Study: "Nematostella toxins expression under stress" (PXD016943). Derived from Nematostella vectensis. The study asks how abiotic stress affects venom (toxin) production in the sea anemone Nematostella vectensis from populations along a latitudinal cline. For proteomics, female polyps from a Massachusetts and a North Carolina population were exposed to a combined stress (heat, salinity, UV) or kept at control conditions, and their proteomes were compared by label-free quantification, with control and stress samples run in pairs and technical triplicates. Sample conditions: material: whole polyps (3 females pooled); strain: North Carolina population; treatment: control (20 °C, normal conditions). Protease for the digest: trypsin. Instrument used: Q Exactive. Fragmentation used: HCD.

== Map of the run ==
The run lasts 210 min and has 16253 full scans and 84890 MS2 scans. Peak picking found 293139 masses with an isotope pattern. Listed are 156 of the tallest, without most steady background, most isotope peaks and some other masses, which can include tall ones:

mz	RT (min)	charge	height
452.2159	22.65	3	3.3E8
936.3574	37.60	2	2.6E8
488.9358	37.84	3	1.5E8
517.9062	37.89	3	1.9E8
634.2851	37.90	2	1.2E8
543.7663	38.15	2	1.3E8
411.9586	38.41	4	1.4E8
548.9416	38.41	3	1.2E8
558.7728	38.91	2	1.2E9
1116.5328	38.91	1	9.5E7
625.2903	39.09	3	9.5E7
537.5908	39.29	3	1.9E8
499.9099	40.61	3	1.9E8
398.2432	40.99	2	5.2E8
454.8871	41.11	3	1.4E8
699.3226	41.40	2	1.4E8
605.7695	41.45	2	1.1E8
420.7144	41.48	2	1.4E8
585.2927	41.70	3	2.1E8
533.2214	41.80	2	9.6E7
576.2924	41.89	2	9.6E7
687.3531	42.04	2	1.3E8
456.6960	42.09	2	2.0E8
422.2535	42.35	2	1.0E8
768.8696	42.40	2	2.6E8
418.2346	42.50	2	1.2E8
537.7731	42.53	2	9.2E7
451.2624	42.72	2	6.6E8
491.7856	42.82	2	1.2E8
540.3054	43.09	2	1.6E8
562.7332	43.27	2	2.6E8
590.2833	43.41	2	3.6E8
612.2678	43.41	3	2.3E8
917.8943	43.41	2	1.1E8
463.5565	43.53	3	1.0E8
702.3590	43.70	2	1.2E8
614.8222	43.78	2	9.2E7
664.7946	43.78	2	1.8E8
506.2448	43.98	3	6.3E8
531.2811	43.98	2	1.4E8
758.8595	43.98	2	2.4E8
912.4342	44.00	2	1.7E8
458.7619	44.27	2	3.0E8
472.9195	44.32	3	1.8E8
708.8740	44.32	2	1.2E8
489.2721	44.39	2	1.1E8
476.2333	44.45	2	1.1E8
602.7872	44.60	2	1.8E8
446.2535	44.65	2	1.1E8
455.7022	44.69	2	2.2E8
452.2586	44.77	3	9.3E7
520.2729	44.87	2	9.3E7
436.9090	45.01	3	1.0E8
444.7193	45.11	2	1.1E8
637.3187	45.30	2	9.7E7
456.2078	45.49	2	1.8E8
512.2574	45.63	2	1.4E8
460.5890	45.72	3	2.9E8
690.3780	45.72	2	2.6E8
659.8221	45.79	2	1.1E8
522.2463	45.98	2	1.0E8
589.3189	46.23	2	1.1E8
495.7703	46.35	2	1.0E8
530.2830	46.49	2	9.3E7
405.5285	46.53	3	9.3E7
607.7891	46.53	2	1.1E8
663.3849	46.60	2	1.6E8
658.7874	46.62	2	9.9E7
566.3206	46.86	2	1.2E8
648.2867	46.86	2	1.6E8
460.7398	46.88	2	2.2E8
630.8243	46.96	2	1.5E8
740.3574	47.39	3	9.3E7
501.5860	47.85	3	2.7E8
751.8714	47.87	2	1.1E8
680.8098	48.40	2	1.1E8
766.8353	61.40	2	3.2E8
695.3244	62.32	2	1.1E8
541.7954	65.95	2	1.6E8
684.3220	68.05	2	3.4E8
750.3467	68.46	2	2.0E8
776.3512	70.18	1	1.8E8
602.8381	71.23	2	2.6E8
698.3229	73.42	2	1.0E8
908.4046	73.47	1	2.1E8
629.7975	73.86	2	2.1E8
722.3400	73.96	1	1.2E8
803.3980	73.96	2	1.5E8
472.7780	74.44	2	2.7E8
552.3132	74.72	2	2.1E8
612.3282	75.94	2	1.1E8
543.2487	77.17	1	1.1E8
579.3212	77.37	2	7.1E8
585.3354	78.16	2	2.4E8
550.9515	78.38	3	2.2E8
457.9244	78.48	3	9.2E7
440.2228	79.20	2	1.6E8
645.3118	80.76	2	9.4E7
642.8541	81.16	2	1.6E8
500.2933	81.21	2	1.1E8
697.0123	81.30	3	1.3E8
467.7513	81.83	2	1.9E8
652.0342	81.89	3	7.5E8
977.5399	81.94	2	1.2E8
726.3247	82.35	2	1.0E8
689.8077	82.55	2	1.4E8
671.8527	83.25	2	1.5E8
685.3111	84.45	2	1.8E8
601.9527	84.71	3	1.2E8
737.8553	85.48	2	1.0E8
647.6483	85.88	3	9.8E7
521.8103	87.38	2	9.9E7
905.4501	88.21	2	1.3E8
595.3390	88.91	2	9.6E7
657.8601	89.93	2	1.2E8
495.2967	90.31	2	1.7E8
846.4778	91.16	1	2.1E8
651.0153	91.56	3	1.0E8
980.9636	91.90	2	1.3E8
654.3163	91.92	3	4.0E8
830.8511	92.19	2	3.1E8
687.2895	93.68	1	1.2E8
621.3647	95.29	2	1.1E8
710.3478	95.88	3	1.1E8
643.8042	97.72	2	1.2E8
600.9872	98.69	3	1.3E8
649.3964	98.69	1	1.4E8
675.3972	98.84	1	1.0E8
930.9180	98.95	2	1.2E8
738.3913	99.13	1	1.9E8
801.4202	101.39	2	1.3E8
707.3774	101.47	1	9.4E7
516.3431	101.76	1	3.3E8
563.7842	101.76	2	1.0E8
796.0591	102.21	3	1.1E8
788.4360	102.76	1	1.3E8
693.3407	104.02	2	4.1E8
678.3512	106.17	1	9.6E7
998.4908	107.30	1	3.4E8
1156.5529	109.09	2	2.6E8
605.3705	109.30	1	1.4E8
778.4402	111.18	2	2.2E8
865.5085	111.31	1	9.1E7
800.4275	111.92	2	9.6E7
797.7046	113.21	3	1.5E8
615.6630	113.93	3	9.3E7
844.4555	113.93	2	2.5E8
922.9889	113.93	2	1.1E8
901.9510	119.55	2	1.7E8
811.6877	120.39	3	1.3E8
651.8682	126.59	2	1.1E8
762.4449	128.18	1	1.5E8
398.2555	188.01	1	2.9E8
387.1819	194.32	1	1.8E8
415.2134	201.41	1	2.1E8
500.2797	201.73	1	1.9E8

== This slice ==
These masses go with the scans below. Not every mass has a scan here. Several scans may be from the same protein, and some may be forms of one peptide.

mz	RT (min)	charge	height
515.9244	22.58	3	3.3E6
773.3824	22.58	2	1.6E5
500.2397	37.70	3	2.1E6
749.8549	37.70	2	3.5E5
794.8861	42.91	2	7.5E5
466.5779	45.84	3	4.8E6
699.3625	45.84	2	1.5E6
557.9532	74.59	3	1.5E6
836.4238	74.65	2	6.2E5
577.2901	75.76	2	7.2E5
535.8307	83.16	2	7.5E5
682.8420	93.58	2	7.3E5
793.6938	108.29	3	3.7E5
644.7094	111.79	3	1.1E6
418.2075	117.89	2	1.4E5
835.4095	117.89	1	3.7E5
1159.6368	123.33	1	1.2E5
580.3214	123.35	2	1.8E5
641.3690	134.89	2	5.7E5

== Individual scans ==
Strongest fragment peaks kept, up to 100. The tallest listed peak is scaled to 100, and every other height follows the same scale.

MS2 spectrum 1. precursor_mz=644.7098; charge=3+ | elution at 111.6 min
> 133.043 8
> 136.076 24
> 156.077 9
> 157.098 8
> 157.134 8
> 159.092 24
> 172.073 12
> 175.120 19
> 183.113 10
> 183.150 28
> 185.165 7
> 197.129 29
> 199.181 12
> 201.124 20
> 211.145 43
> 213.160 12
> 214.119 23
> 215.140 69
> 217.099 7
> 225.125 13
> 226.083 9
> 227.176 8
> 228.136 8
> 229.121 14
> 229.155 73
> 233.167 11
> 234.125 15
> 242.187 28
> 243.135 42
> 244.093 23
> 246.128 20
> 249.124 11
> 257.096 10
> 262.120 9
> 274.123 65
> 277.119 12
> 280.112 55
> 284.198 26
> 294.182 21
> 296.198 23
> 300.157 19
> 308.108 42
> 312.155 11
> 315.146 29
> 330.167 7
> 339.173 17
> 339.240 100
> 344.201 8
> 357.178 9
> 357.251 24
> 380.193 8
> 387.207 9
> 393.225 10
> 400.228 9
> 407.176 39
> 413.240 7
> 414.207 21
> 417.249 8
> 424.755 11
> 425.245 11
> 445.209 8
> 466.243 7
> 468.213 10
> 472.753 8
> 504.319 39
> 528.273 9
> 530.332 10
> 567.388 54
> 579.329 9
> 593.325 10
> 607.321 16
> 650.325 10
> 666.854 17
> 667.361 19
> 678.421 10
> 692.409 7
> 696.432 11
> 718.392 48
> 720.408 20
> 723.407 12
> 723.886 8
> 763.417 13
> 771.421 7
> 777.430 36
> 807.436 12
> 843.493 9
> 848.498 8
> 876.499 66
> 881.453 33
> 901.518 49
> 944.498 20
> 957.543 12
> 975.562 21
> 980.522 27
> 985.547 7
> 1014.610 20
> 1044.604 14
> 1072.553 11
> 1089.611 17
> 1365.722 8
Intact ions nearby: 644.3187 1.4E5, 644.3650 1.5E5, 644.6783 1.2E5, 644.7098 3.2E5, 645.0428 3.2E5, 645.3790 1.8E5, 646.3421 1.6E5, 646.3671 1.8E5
Peak annotations: y2 (229.155) | y3 (357.251) | y5 (567.388) | y5^2+ (284.198) | y6 (696.432) | y7 (843.493) | y8 (957.543) | b2 (227.176) | b5 (607.321) | b6 (720.408) | b7 (777.430) | b8 (876.499) | b9 (975.562) | b10 (1089.611) | b12 (1365.722) | y2-H2O (211.145) | y3-H2O (339.240) | y6-H2O (678.421) | a2 (199.181) | a5 (579.329) | a6 (692.409) | a8 (848.498) | internal DQI (357.178)
Putative peptide: LLHDQIGVVNFEPLKPL
Probability correct: 0.99
Protein: Coatomer subunit alpha (NEMVEDRAFT_v1g187173, A7S9A4)

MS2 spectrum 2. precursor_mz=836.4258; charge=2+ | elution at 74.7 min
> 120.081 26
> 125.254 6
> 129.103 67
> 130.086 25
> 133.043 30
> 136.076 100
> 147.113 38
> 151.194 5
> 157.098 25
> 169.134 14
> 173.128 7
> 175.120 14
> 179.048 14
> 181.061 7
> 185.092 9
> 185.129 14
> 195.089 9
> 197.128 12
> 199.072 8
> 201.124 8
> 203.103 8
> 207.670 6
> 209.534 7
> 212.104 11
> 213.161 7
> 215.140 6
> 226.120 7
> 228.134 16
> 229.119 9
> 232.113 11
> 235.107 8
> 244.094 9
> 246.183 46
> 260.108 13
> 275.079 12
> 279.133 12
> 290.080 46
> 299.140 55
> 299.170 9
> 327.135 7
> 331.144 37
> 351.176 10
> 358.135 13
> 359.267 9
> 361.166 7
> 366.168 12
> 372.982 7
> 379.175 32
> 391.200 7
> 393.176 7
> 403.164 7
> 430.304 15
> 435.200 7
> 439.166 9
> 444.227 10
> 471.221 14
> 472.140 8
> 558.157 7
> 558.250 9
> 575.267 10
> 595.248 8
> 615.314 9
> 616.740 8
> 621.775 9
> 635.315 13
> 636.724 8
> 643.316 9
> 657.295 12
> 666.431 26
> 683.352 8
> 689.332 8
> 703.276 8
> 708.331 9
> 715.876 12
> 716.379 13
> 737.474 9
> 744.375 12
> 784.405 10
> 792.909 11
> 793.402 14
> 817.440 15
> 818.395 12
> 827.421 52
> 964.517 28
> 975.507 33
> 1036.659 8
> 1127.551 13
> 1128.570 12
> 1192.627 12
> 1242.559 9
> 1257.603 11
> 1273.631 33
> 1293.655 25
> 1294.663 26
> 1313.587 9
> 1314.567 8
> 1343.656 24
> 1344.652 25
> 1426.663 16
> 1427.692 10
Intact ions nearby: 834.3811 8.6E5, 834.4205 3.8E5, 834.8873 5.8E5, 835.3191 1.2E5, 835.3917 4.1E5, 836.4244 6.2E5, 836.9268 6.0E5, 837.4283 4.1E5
Peak annotations: y1 (147.113) | y2 (246.183) | y3 (359.267) | y4 (430.304) | y8 (817.440) | y9 (964.517) | y11 (1192.627) | y12 (1293.655) | y13^2+ (715.876) | y14^2+ (744.375) | y15^2+ (792.909) | b2 (185.092) | b4 (379.175) | b6 (595.248) | b7 (708.331) | b12 (1242.559) | b12^2+ (621.775) | b13 (1313.587) | b13^2+ (657.295) | b14 (1426.663) | y1-H2O (129.103) | y1-NH3 (130.086) | y15-NH3^2+ (784.405) | b4-H2O (361.166) | a2 (157.098) | precursor-H2O^2+ (827.421) | imm(F) (120.081) | y13^2+ M+1 (716.379) | y12 M+1 (1294.663)
Putative peptide: SPGHTDLFGQSDAIVK
Probability correct: 0.99
Protein: Coatomer subunit alpha (NEMVEDRAFT_v1g187173, A7S9A4)

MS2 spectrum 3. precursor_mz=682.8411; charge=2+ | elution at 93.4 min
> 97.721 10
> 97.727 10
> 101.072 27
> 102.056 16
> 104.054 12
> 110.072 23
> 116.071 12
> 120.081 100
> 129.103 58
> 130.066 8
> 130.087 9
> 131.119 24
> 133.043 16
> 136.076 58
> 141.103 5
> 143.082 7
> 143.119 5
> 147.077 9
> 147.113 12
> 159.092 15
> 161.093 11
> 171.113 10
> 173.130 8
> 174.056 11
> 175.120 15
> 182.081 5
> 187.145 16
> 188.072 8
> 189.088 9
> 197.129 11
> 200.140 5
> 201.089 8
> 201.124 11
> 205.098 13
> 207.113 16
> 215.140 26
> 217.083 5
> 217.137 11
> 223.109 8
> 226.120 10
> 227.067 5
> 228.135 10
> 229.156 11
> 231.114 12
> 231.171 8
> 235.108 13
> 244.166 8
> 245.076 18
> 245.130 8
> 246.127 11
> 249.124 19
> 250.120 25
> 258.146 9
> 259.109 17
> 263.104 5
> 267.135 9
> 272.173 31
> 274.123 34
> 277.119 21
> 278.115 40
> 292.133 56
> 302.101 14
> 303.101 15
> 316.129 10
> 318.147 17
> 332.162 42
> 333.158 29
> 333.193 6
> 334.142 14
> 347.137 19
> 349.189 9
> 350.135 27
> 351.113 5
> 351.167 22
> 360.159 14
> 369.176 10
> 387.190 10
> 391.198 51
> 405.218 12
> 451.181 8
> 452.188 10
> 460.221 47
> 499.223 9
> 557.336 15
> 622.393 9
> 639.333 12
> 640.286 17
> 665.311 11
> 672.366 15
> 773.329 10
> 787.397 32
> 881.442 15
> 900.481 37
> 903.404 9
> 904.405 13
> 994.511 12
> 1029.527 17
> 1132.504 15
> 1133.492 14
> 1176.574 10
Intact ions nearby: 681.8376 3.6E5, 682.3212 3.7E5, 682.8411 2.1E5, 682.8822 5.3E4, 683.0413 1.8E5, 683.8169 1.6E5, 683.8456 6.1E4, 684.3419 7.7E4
Peak annotations: y1 (175.120) | y2 (272.173) | y5 (557.336) | y6 (672.366) | y7 (787.397) | y8 (900.481) | y9 (1029.527) | y11^2+ (639.333) | b2 (189.088) | b3-H2O (318.147) | a2 (161.093) | imm(E) (102.056) | imm(F) (120.081)
Putative peptide: STFELDDATLPR
Probability correct: 0.99
Protein: Coatomer subunit alpha (NEMVEDRAFT_v1g187173, A7S9A4)

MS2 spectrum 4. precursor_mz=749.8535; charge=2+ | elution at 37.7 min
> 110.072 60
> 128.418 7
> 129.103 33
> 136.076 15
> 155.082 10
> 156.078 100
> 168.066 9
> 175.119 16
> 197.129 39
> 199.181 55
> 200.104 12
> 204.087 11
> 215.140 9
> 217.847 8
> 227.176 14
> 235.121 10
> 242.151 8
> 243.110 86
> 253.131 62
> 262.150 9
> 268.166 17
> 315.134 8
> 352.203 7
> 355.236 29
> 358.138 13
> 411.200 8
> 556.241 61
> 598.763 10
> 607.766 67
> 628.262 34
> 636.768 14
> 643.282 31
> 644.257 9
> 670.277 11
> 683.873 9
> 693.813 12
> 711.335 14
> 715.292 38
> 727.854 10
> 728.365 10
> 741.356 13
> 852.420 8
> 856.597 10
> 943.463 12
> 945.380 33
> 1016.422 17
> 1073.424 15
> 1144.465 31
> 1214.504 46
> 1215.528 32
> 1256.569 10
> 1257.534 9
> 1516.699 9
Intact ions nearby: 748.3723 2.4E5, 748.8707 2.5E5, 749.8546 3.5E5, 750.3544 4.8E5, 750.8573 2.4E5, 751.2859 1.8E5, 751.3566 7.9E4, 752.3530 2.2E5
Peak annotations: y1 (156.078) | y2 (243.110) | y3 (358.138) | y5 (556.241) | y6 (670.277) | y9 (1073.424) | y10 (1144.465) | y11^2+ (636.768) | b2 (227.176) | b3 (355.236) | b8 (943.463) | b11 (1256.569) | y11-NH3^2+ (628.262) | a2 (199.181) | internal QA (200.104) | internal LQ (242.151) | imm(H) (110.072)
Putative peptide: ILQAC[+57.0215]DKNPTDSH
Probability correct: 0.99
Protein: Coatomer subunit alpha (NEMVEDRAFT_v1g187173, A7S9A4)

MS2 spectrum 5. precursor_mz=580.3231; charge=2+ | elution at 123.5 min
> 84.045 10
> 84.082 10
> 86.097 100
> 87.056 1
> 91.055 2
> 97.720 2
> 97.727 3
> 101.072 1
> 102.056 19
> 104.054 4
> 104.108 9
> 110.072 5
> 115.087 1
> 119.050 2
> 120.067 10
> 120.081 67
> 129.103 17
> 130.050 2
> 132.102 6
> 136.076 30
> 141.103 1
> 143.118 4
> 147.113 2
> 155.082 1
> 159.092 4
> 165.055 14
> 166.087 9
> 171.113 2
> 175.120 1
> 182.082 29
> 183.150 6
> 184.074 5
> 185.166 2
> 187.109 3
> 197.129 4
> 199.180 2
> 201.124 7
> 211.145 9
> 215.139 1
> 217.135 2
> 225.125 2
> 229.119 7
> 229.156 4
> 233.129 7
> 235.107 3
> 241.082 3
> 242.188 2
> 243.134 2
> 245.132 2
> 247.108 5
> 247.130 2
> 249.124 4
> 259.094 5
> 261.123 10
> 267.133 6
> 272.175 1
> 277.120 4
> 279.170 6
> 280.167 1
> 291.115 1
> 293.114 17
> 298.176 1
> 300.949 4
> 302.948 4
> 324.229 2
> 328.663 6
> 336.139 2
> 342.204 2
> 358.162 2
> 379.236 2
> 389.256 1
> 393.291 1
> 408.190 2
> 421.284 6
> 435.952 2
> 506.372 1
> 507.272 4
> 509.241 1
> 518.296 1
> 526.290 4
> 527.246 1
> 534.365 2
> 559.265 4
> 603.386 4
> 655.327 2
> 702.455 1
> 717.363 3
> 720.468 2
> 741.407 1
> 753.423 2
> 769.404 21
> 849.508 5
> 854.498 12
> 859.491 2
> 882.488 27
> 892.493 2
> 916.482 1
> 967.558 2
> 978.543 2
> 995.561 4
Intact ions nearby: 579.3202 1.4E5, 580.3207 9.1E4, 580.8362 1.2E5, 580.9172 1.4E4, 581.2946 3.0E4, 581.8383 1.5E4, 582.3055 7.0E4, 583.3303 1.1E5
Peak annotations: y1 (182.082) | b2 (211.145) | b3 (324.229) | b4 (421.284) | b5 (534.365) | b7 (720.468) | b8 (849.508) | b9 (978.543) | y2-H2O (293.114) | b6-H2O (603.386) | b7-H2O (702.455) | a2 (183.150) | a5 (506.372) | internal PIS-H2O (280.167) | internal PIS (298.176) | internal VEE (358.162) | internal PISVE (526.290) | internal PISVEE (655.327) | imm(E-H2O) (84.045) | imm(L/I) (86.097) | imm(E) (102.056) | imm(Y) (136.076)
Putative peptide: IPLPISVEEY
Probability correct: 0.99
Protein: Phosphatidylinositol transfer protein N-terminal domain-containing protein (NEMVEDRAFT_v1g183595, A7RZ09)

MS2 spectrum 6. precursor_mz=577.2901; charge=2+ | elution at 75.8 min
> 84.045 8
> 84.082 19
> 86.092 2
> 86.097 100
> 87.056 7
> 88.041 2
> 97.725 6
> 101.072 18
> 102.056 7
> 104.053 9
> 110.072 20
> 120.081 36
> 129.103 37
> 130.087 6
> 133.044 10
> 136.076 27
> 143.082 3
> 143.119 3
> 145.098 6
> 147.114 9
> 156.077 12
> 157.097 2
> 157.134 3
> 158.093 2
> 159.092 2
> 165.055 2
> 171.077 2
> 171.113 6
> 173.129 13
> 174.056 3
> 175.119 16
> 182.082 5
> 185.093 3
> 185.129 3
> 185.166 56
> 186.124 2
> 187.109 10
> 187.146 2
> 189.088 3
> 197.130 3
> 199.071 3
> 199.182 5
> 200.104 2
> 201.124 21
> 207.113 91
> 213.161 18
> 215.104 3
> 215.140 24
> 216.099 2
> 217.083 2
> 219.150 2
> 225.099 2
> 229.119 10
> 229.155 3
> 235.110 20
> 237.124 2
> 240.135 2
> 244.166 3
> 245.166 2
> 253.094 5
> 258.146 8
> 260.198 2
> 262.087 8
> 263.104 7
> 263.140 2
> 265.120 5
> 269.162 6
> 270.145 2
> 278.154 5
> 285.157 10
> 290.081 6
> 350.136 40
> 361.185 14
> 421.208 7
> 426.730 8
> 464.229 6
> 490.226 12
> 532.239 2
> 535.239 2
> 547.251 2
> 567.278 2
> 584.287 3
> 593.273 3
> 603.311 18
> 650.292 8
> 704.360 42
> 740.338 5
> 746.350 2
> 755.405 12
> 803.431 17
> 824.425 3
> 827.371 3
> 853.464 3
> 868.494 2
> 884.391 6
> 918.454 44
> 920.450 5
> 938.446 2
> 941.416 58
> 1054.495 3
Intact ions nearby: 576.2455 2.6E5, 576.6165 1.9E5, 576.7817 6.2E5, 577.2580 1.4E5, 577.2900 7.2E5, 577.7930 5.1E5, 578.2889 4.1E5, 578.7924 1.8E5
Peak annotations: y1 (175.119) | y4 (464.229) | y5 (593.273) | y6 (740.338) | y7 (827.371) | y8 (884.391) | y9 (941.416) | y10 (1054.495) | b2 (213.161) | y1-NH3 (158.093) | a2 (185.166) | imm(E-H2O) (84.045) | imm(L/I) (86.097) | imm(E) (102.056) | imm(M) (104.053) | imm(F) (120.081)
Putative peptide: VLGGSFESAMR
Probability correct: 0.95
Protein: Coatomer subunit alpha (NEMVEDRAFT_v1g187173, A7S9A4)

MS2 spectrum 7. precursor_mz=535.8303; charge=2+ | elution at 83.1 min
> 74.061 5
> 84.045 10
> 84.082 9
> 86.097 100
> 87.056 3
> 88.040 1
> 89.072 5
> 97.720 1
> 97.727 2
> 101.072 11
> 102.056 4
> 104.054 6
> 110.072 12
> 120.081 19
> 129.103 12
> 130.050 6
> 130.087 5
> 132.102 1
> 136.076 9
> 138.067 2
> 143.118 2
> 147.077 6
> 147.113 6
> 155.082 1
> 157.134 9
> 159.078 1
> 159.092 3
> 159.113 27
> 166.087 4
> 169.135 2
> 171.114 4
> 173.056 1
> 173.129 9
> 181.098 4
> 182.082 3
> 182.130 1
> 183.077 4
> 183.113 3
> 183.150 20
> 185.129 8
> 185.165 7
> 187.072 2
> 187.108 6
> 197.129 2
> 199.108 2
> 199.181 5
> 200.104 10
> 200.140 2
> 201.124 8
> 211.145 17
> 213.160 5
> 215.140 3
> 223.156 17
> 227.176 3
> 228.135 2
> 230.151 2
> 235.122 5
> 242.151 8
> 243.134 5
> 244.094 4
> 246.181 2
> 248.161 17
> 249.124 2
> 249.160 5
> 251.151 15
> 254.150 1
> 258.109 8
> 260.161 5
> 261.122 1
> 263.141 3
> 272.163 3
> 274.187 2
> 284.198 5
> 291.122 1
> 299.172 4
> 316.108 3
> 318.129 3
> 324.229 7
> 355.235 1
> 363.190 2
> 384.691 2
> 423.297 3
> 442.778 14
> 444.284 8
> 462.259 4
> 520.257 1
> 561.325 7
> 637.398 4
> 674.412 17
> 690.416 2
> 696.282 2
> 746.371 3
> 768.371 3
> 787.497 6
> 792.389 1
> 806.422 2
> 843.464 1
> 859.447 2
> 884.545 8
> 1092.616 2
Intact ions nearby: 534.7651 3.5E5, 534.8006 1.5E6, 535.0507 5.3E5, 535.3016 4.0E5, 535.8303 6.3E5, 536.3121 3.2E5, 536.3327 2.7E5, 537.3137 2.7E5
Peak annotations: y1 (147.113) | y2 (248.161) | y3 (363.190) | y4 (462.259) | y5 (561.325) | y6 (674.412) | y7 (787.497) | y8 (884.545) | y8^2+ (442.778) | b2 (187.108) | y1-H2O (129.103) | y1-NH3 (130.087) | y2-H2O (230.151) | y5-H2O^2+ (272.163) | a2 (159.113) | internal PLI (324.229) | internal VPLI (423.297) | internal PLIVVD (637.398) | imm(T) (74.061) | imm(K-NH3) (84.082) | imm(L/I) (86.097) | imm(D) (88.040)
Putative peptide: SVPLIVVDTK
Probability correct: 0.99
Protein: Coatomer subunit alpha (NEMVEDRAFT_v1g187173, A7S9A4)

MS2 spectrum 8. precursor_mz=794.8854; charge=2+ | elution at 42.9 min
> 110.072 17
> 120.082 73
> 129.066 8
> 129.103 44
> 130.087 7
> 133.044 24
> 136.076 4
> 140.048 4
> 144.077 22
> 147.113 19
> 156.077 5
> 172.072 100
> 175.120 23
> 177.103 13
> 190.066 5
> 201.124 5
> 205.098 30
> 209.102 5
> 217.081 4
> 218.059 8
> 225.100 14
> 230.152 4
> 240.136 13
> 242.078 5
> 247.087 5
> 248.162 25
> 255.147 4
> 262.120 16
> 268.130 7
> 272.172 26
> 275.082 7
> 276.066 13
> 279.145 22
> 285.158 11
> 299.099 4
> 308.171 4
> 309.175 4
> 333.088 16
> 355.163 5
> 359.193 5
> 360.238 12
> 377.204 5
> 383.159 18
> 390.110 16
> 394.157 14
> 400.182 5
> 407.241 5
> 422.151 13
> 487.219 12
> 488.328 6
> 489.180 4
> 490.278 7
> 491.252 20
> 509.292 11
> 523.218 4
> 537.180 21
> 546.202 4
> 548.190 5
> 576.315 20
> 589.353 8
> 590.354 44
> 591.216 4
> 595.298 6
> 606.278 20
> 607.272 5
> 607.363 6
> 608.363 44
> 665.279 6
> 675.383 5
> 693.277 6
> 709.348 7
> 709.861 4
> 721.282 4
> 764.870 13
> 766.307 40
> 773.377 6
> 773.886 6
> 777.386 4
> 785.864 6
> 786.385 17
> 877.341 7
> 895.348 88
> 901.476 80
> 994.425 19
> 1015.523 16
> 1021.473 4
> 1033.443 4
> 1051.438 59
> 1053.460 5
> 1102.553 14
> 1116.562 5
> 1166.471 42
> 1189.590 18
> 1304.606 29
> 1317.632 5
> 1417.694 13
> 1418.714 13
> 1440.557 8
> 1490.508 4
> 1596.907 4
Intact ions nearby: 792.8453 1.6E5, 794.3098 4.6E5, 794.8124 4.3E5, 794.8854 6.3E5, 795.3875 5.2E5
Peak annotations: y1 (175.120) | y3 (360.238) | y5 (576.315) | y6 (675.383) | y8 (901.476) | y9 (1015.523) | y10 (1102.553) | y11 (1189.590) | y11^2+ (595.298) | y12 (1304.606) | y13 (1417.694) | y13^2+ (709.348) | b1 (172.072) | b2 (285.158) | b3 (400.182) | b4 (487.219) | b2-NH3 (268.130) | b3-NH3 (383.159) | a1 (144.077) | precursor-NH3^2+ (786.385)
Putative peptide: [+43.0058]-QIDSSNPEVSEGKR
Probability correct: 0.85
Protein: Coatomer subunit alpha (NEMVEDRAFT_v1g187173, A7S9A4)

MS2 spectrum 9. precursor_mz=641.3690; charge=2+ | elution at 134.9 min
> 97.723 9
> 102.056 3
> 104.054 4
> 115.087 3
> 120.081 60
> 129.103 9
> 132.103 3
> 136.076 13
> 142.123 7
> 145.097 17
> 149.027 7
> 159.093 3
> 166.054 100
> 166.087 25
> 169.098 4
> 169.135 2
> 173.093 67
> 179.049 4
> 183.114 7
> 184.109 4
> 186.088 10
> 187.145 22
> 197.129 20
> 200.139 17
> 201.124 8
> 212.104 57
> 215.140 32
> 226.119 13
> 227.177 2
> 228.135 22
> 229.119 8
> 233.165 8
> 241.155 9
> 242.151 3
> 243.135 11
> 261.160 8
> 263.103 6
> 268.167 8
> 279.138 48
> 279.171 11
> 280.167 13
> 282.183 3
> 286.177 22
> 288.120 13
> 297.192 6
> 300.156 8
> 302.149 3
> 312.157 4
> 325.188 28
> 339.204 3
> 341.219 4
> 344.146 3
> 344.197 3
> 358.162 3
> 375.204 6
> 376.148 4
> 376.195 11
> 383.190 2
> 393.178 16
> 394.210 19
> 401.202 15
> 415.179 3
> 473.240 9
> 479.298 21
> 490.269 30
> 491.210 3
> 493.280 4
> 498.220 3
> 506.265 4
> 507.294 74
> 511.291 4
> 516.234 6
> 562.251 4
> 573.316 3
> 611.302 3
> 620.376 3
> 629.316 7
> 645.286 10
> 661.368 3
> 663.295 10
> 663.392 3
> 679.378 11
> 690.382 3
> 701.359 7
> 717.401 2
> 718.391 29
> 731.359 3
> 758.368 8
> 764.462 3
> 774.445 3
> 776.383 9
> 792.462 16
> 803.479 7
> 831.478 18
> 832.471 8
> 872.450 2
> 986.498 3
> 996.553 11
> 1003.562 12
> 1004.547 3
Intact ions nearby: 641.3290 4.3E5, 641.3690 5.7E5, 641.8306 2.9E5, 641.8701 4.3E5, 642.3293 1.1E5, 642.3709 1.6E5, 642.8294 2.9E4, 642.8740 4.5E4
Peak annotations: y1 (166.087) | y2 (279.171) | y4 (490.269) | y10 (996.553) | b2 (173.093) | b3 (286.177) | b6 (511.291) | b8 (679.378) | b9 (792.462) | b11 (1003.562) | y2-H2O (261.160) | y3-H2O (375.204) | y4-NH3 (473.240) | b3-H2O (268.167) | b6-H2O (493.280) | b8-H2O (661.368) | a2 (145.097) | internal PAG (226.119) | internal AIP (282.183) | internal LPN (325.188) | internal IPAG (339.204) | internal PAGPA (394.210) | internal PAGPAL (507.294) | imm(F) (120.081)
Putative peptide: TAIPAGPALPNIF
Probability correct: 0.99
Protein: Coatomer subunit alpha (NEMVEDRAFT_v1g187173, A7S9A4)

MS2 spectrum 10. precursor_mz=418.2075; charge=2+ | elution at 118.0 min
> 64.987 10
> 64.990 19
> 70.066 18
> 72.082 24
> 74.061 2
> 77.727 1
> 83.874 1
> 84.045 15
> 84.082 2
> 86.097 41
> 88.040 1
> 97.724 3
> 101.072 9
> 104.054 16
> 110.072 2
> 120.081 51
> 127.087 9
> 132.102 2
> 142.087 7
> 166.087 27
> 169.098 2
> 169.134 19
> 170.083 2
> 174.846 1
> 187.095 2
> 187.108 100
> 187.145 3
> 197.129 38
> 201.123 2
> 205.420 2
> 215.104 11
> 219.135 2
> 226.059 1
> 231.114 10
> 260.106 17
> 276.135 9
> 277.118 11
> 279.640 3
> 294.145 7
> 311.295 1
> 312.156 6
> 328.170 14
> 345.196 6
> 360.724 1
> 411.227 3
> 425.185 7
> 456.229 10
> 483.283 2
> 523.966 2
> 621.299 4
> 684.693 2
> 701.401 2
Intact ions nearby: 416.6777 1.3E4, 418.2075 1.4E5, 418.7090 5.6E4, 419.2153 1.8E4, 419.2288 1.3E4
Peak annotations: y1 (166.087) | y2 (294.145) | y3 (425.185) | y5 (621.299) | b2 (215.104) | b3 (312.156) | b4 (411.227) | y2-H2O (276.135) | y2-NH3 (277.118) | a1 (88.040) | a2 (187.108) | internal VP-CO (169.134) | internal VP (197.129) | internal MQ (260.106) | internal PVM (328.170) | internal PVMQ (456.229) | imm(P) (70.066) | imm(V) (72.082) | imm(Q-NH3) (84.045) | imm(Q) (101.072) | imm(M) (104.054) | imm(F) (120.081)
Putative peptide: DVPVMQF
Probability correct: 0.95
Protein: Coatomer subunit alpha (NEMVEDRAFT_v1g187173, A7S9A4)

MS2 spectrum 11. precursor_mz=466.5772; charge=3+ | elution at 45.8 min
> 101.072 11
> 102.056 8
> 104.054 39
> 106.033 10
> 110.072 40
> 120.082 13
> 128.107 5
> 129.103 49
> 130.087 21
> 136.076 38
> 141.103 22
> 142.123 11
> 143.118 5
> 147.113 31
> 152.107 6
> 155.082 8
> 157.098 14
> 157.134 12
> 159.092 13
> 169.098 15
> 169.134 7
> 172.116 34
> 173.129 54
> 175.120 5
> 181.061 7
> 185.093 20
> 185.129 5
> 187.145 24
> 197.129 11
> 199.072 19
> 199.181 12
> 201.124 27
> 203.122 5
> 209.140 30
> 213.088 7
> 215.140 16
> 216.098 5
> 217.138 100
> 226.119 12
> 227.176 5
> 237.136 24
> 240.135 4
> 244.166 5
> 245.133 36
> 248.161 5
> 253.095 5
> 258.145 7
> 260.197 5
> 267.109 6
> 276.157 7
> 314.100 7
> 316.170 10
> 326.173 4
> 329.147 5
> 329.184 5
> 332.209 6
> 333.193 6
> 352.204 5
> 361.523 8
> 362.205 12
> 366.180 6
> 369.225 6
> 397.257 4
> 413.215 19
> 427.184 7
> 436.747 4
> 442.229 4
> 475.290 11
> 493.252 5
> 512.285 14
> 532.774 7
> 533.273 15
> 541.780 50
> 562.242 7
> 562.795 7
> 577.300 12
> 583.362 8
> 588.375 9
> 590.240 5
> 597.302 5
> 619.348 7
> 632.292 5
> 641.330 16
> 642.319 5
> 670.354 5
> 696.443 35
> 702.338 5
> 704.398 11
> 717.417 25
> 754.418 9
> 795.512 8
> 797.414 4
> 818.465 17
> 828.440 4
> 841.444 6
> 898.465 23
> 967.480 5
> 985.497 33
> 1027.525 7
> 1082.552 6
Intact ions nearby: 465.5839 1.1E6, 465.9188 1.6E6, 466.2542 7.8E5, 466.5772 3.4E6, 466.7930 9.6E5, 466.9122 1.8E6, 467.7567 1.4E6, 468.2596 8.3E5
Peak annotations: y1 (147.113) | y2 (276.157) | y4 (512.285) | y5 (641.330) | y6 (754.418) | y7 (841.444) | y8 (898.465) | y9^2+ (493.252) | y10 (1082.552) | y10^2+ (541.780) | y10^3+ (361.523) | y11^2+ (577.300) | b2 (245.133) | b3 (316.170) | b10 (985.497) | y1-H2O (129.103) | y1-NH3 (130.087) | y2-H2O (258.145) | y10-H2O^2+ (532.774) | y10-NH3^2+ (533.273) | a2 (217.138) | internal PSGS (329.147) | internal EVH (366.180) | internal PSGSL (442.229) | imm(E) (102.056) | imm(M) (104.054) | imm(H) (110.072)
Putative peptide: MLAPSGSLEVHEK
Probability correct: 0.99
Protein: Phosphatidylinositol transfer protein N-terminal domain-containing protein (NEMVEDRAFT_v1g183595, A7RZ09)
Likely also present: HVLTIPPR (2+, m/z 466.79): y1 (175.120) | b2 (237.136) | y3 (369.225) | y5 (583.362) | y6 (696.443) | y7 (795.512)

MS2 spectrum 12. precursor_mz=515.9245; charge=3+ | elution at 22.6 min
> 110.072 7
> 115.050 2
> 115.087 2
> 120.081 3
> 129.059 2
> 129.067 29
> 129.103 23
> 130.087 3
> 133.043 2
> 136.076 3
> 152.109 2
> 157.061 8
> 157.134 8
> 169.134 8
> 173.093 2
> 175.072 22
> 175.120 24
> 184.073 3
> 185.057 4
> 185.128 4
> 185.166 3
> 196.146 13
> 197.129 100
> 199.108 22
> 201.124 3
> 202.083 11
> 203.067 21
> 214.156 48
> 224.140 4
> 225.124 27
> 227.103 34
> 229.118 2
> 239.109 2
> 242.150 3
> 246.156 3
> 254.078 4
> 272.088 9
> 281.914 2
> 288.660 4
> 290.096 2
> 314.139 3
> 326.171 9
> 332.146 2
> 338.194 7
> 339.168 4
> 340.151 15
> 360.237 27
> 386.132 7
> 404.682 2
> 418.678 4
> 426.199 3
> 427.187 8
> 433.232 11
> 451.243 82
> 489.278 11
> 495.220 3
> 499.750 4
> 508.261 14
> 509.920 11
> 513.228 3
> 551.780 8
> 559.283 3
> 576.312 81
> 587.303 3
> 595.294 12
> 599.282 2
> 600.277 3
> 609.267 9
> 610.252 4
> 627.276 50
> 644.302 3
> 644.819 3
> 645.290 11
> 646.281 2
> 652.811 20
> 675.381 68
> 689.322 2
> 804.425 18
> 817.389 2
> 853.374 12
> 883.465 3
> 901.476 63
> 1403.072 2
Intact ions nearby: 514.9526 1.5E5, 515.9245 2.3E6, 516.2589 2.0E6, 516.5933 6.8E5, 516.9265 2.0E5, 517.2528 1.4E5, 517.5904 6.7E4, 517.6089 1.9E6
Relative to scan 8, the neutral mass is about 43.00 Da lighter. Shared peaks include scan 8's y1, y3, y5, y6, y8 and y11^2+. Moved by the same mass: that scan's b2 to 242.150.
Peak annotations: y1 (175.120) | y2^2+ (152.109) | y3 (360.237) | y4 (489.278) | y5 (576.312) | y5^2+ (288.660) | y6 (675.381) | y6^2+ (338.194) | y7 (804.425) | y8 (901.476) | y8^2+ (451.243) | y9^2+ (508.261) | y10^2+ (551.780) | y11^2+ (595.294) | y12^2+ (652.811) | b2 (242.150) | b6 (645.290) | y5-NH3 (559.283) | y8-H2O (883.465) | y9-NH3^2+ (499.750) | y12-NH3^2+ (644.302) | b2-H2O (224.140) | b2-NH3 (225.124) | b3-H2O (339.168) | b3-NH3 (340.151) | b4-H2O (426.199) | b4-NH3 (427.187) | b5-H2O (513.228) | b6-H2O (627.276) | b8-H2O (853.374) | a2 (214.156) | precursor-H2O^3+ (509.920) | internal SS-H2O (157.061) | internal SS (175.072) | internal SN-H2O (184.073) | internal DS-H2O (185.057) | internal PE-CO (199.108) | internal ID-CO (201.124) | internal SN (202.083) | internal DS (203.067) | internal PE (227.103) | internal ID (229.118) | internal PEV (326.171)
Putative peptide: QIDSSNPEVSEGKR
Probability correct: 0.99
Protein: Coatomer subunit alpha (NEMVEDRAFT_v1g187173, A7S9A4)

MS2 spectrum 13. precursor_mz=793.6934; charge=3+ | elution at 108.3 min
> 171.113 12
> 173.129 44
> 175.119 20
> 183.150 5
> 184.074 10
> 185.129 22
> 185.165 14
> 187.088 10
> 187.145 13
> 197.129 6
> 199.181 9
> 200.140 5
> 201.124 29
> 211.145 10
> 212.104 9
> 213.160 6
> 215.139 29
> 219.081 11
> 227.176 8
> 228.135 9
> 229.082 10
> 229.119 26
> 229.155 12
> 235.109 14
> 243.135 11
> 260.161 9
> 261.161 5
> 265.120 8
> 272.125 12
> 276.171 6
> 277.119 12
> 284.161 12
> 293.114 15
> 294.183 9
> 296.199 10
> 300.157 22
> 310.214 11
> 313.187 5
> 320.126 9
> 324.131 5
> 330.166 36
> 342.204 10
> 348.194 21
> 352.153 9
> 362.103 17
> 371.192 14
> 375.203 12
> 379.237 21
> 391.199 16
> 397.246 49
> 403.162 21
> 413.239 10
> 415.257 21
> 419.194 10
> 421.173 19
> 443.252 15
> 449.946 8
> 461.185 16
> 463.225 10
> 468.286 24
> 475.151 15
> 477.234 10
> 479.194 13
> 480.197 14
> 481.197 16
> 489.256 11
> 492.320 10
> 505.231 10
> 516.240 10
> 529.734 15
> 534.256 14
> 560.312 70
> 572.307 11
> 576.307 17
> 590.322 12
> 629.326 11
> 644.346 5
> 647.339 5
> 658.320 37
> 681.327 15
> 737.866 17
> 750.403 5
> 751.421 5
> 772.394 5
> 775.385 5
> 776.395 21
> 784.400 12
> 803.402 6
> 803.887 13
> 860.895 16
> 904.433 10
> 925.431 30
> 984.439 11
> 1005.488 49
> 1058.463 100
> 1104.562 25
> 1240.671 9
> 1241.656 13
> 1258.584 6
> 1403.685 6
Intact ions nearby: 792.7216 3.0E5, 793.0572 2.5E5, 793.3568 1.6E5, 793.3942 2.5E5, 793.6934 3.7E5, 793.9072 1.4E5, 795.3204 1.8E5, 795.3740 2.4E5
Peak annotations: -
Putative peptide: no reliable match

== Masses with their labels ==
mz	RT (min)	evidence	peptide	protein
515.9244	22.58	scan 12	QIDSSNPEVSEGKR	Coatomer subunit alpha (A7S9A4)
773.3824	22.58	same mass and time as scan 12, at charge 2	QIDSSNPEVSEGKR	Coatomer subunit alpha (A7S9A4)
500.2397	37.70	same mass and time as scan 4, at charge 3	ILQAC[+57.0215]DKNPTDSH	Coatomer subunit alpha (A7S9A4)
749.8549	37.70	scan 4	ILQAC[+57.0215]DKNPTDSH	Coatomer subunit alpha (A7S9A4)
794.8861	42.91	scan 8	[+43.0058]-QIDSSNPEVSEGKR	Coatomer subunit alpha (A7S9A4)
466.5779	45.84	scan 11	MLAPSGSLEVHEK	Phosphatidylinositol transfer protein N-terminal domain-containing protein (A7RZ09)
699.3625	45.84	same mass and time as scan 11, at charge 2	MLAPSGSLEVHEK	Phosphatidylinositol transfer protein N-terminal domain-containing protein (A7RZ09)
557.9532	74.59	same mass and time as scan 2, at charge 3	SPGHTDLFGQSDAIVK	Coatomer subunit alpha (A7S9A4)
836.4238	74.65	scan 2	SPGHTDLFGQSDAIVK	Coatomer subunit alpha (A7S9A4)
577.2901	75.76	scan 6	VLGGSFESAMR	Coatomer subunit alpha (A7S9A4)
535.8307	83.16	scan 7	SVPLIVVDTK	Coatomer subunit alpha (A7S9A4)
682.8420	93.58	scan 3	STFELDDATLPR	Coatomer subunit alpha (A7S9A4)
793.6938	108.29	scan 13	not assigned	-
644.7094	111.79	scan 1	LLHDQIGVVNFEPLKPL	Coatomer subunit alpha (A7S9A4)
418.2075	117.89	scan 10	DVPVMQF	Coatomer subunit alpha (A7S9A4)
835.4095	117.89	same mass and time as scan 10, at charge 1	DVPVMQF	Coatomer subunit alpha (A7S9A4)
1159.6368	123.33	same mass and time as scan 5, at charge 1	IPLPISVEEY	Phosphatidylinositol transfer protein N-terminal domain-containing protein (A7RZ09)
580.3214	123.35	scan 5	IPLPISVEEY	Phosphatidylinositol transfer protein N-terminal domain-containing protein (A7RZ09)
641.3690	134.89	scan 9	TAIPAGPALPNIF	Coatomer subunit alpha (A7S9A4)

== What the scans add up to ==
- Scans 1, 2, 3, 4, 6, 7, 8, 9, 10 and 12: 9 peptides of Coatomer subunit alpha (NEMVEDRAFT_v1g187173, A7S9A4). These scans cover residues 185-200, 353-359, 402-415, 779-790, 931-958, 968-980, 1035-1044 and 1144-1156 of its 1224 residues.
- Scans 5 and 11: 2 peptides of Phosphatidylinositol transfer protein N-terminal domain-containing protein (NEMVEDRAFT_v1g183595, A7RZ09). These scans cover residues 9-18 and 84-96 of its 283 residues.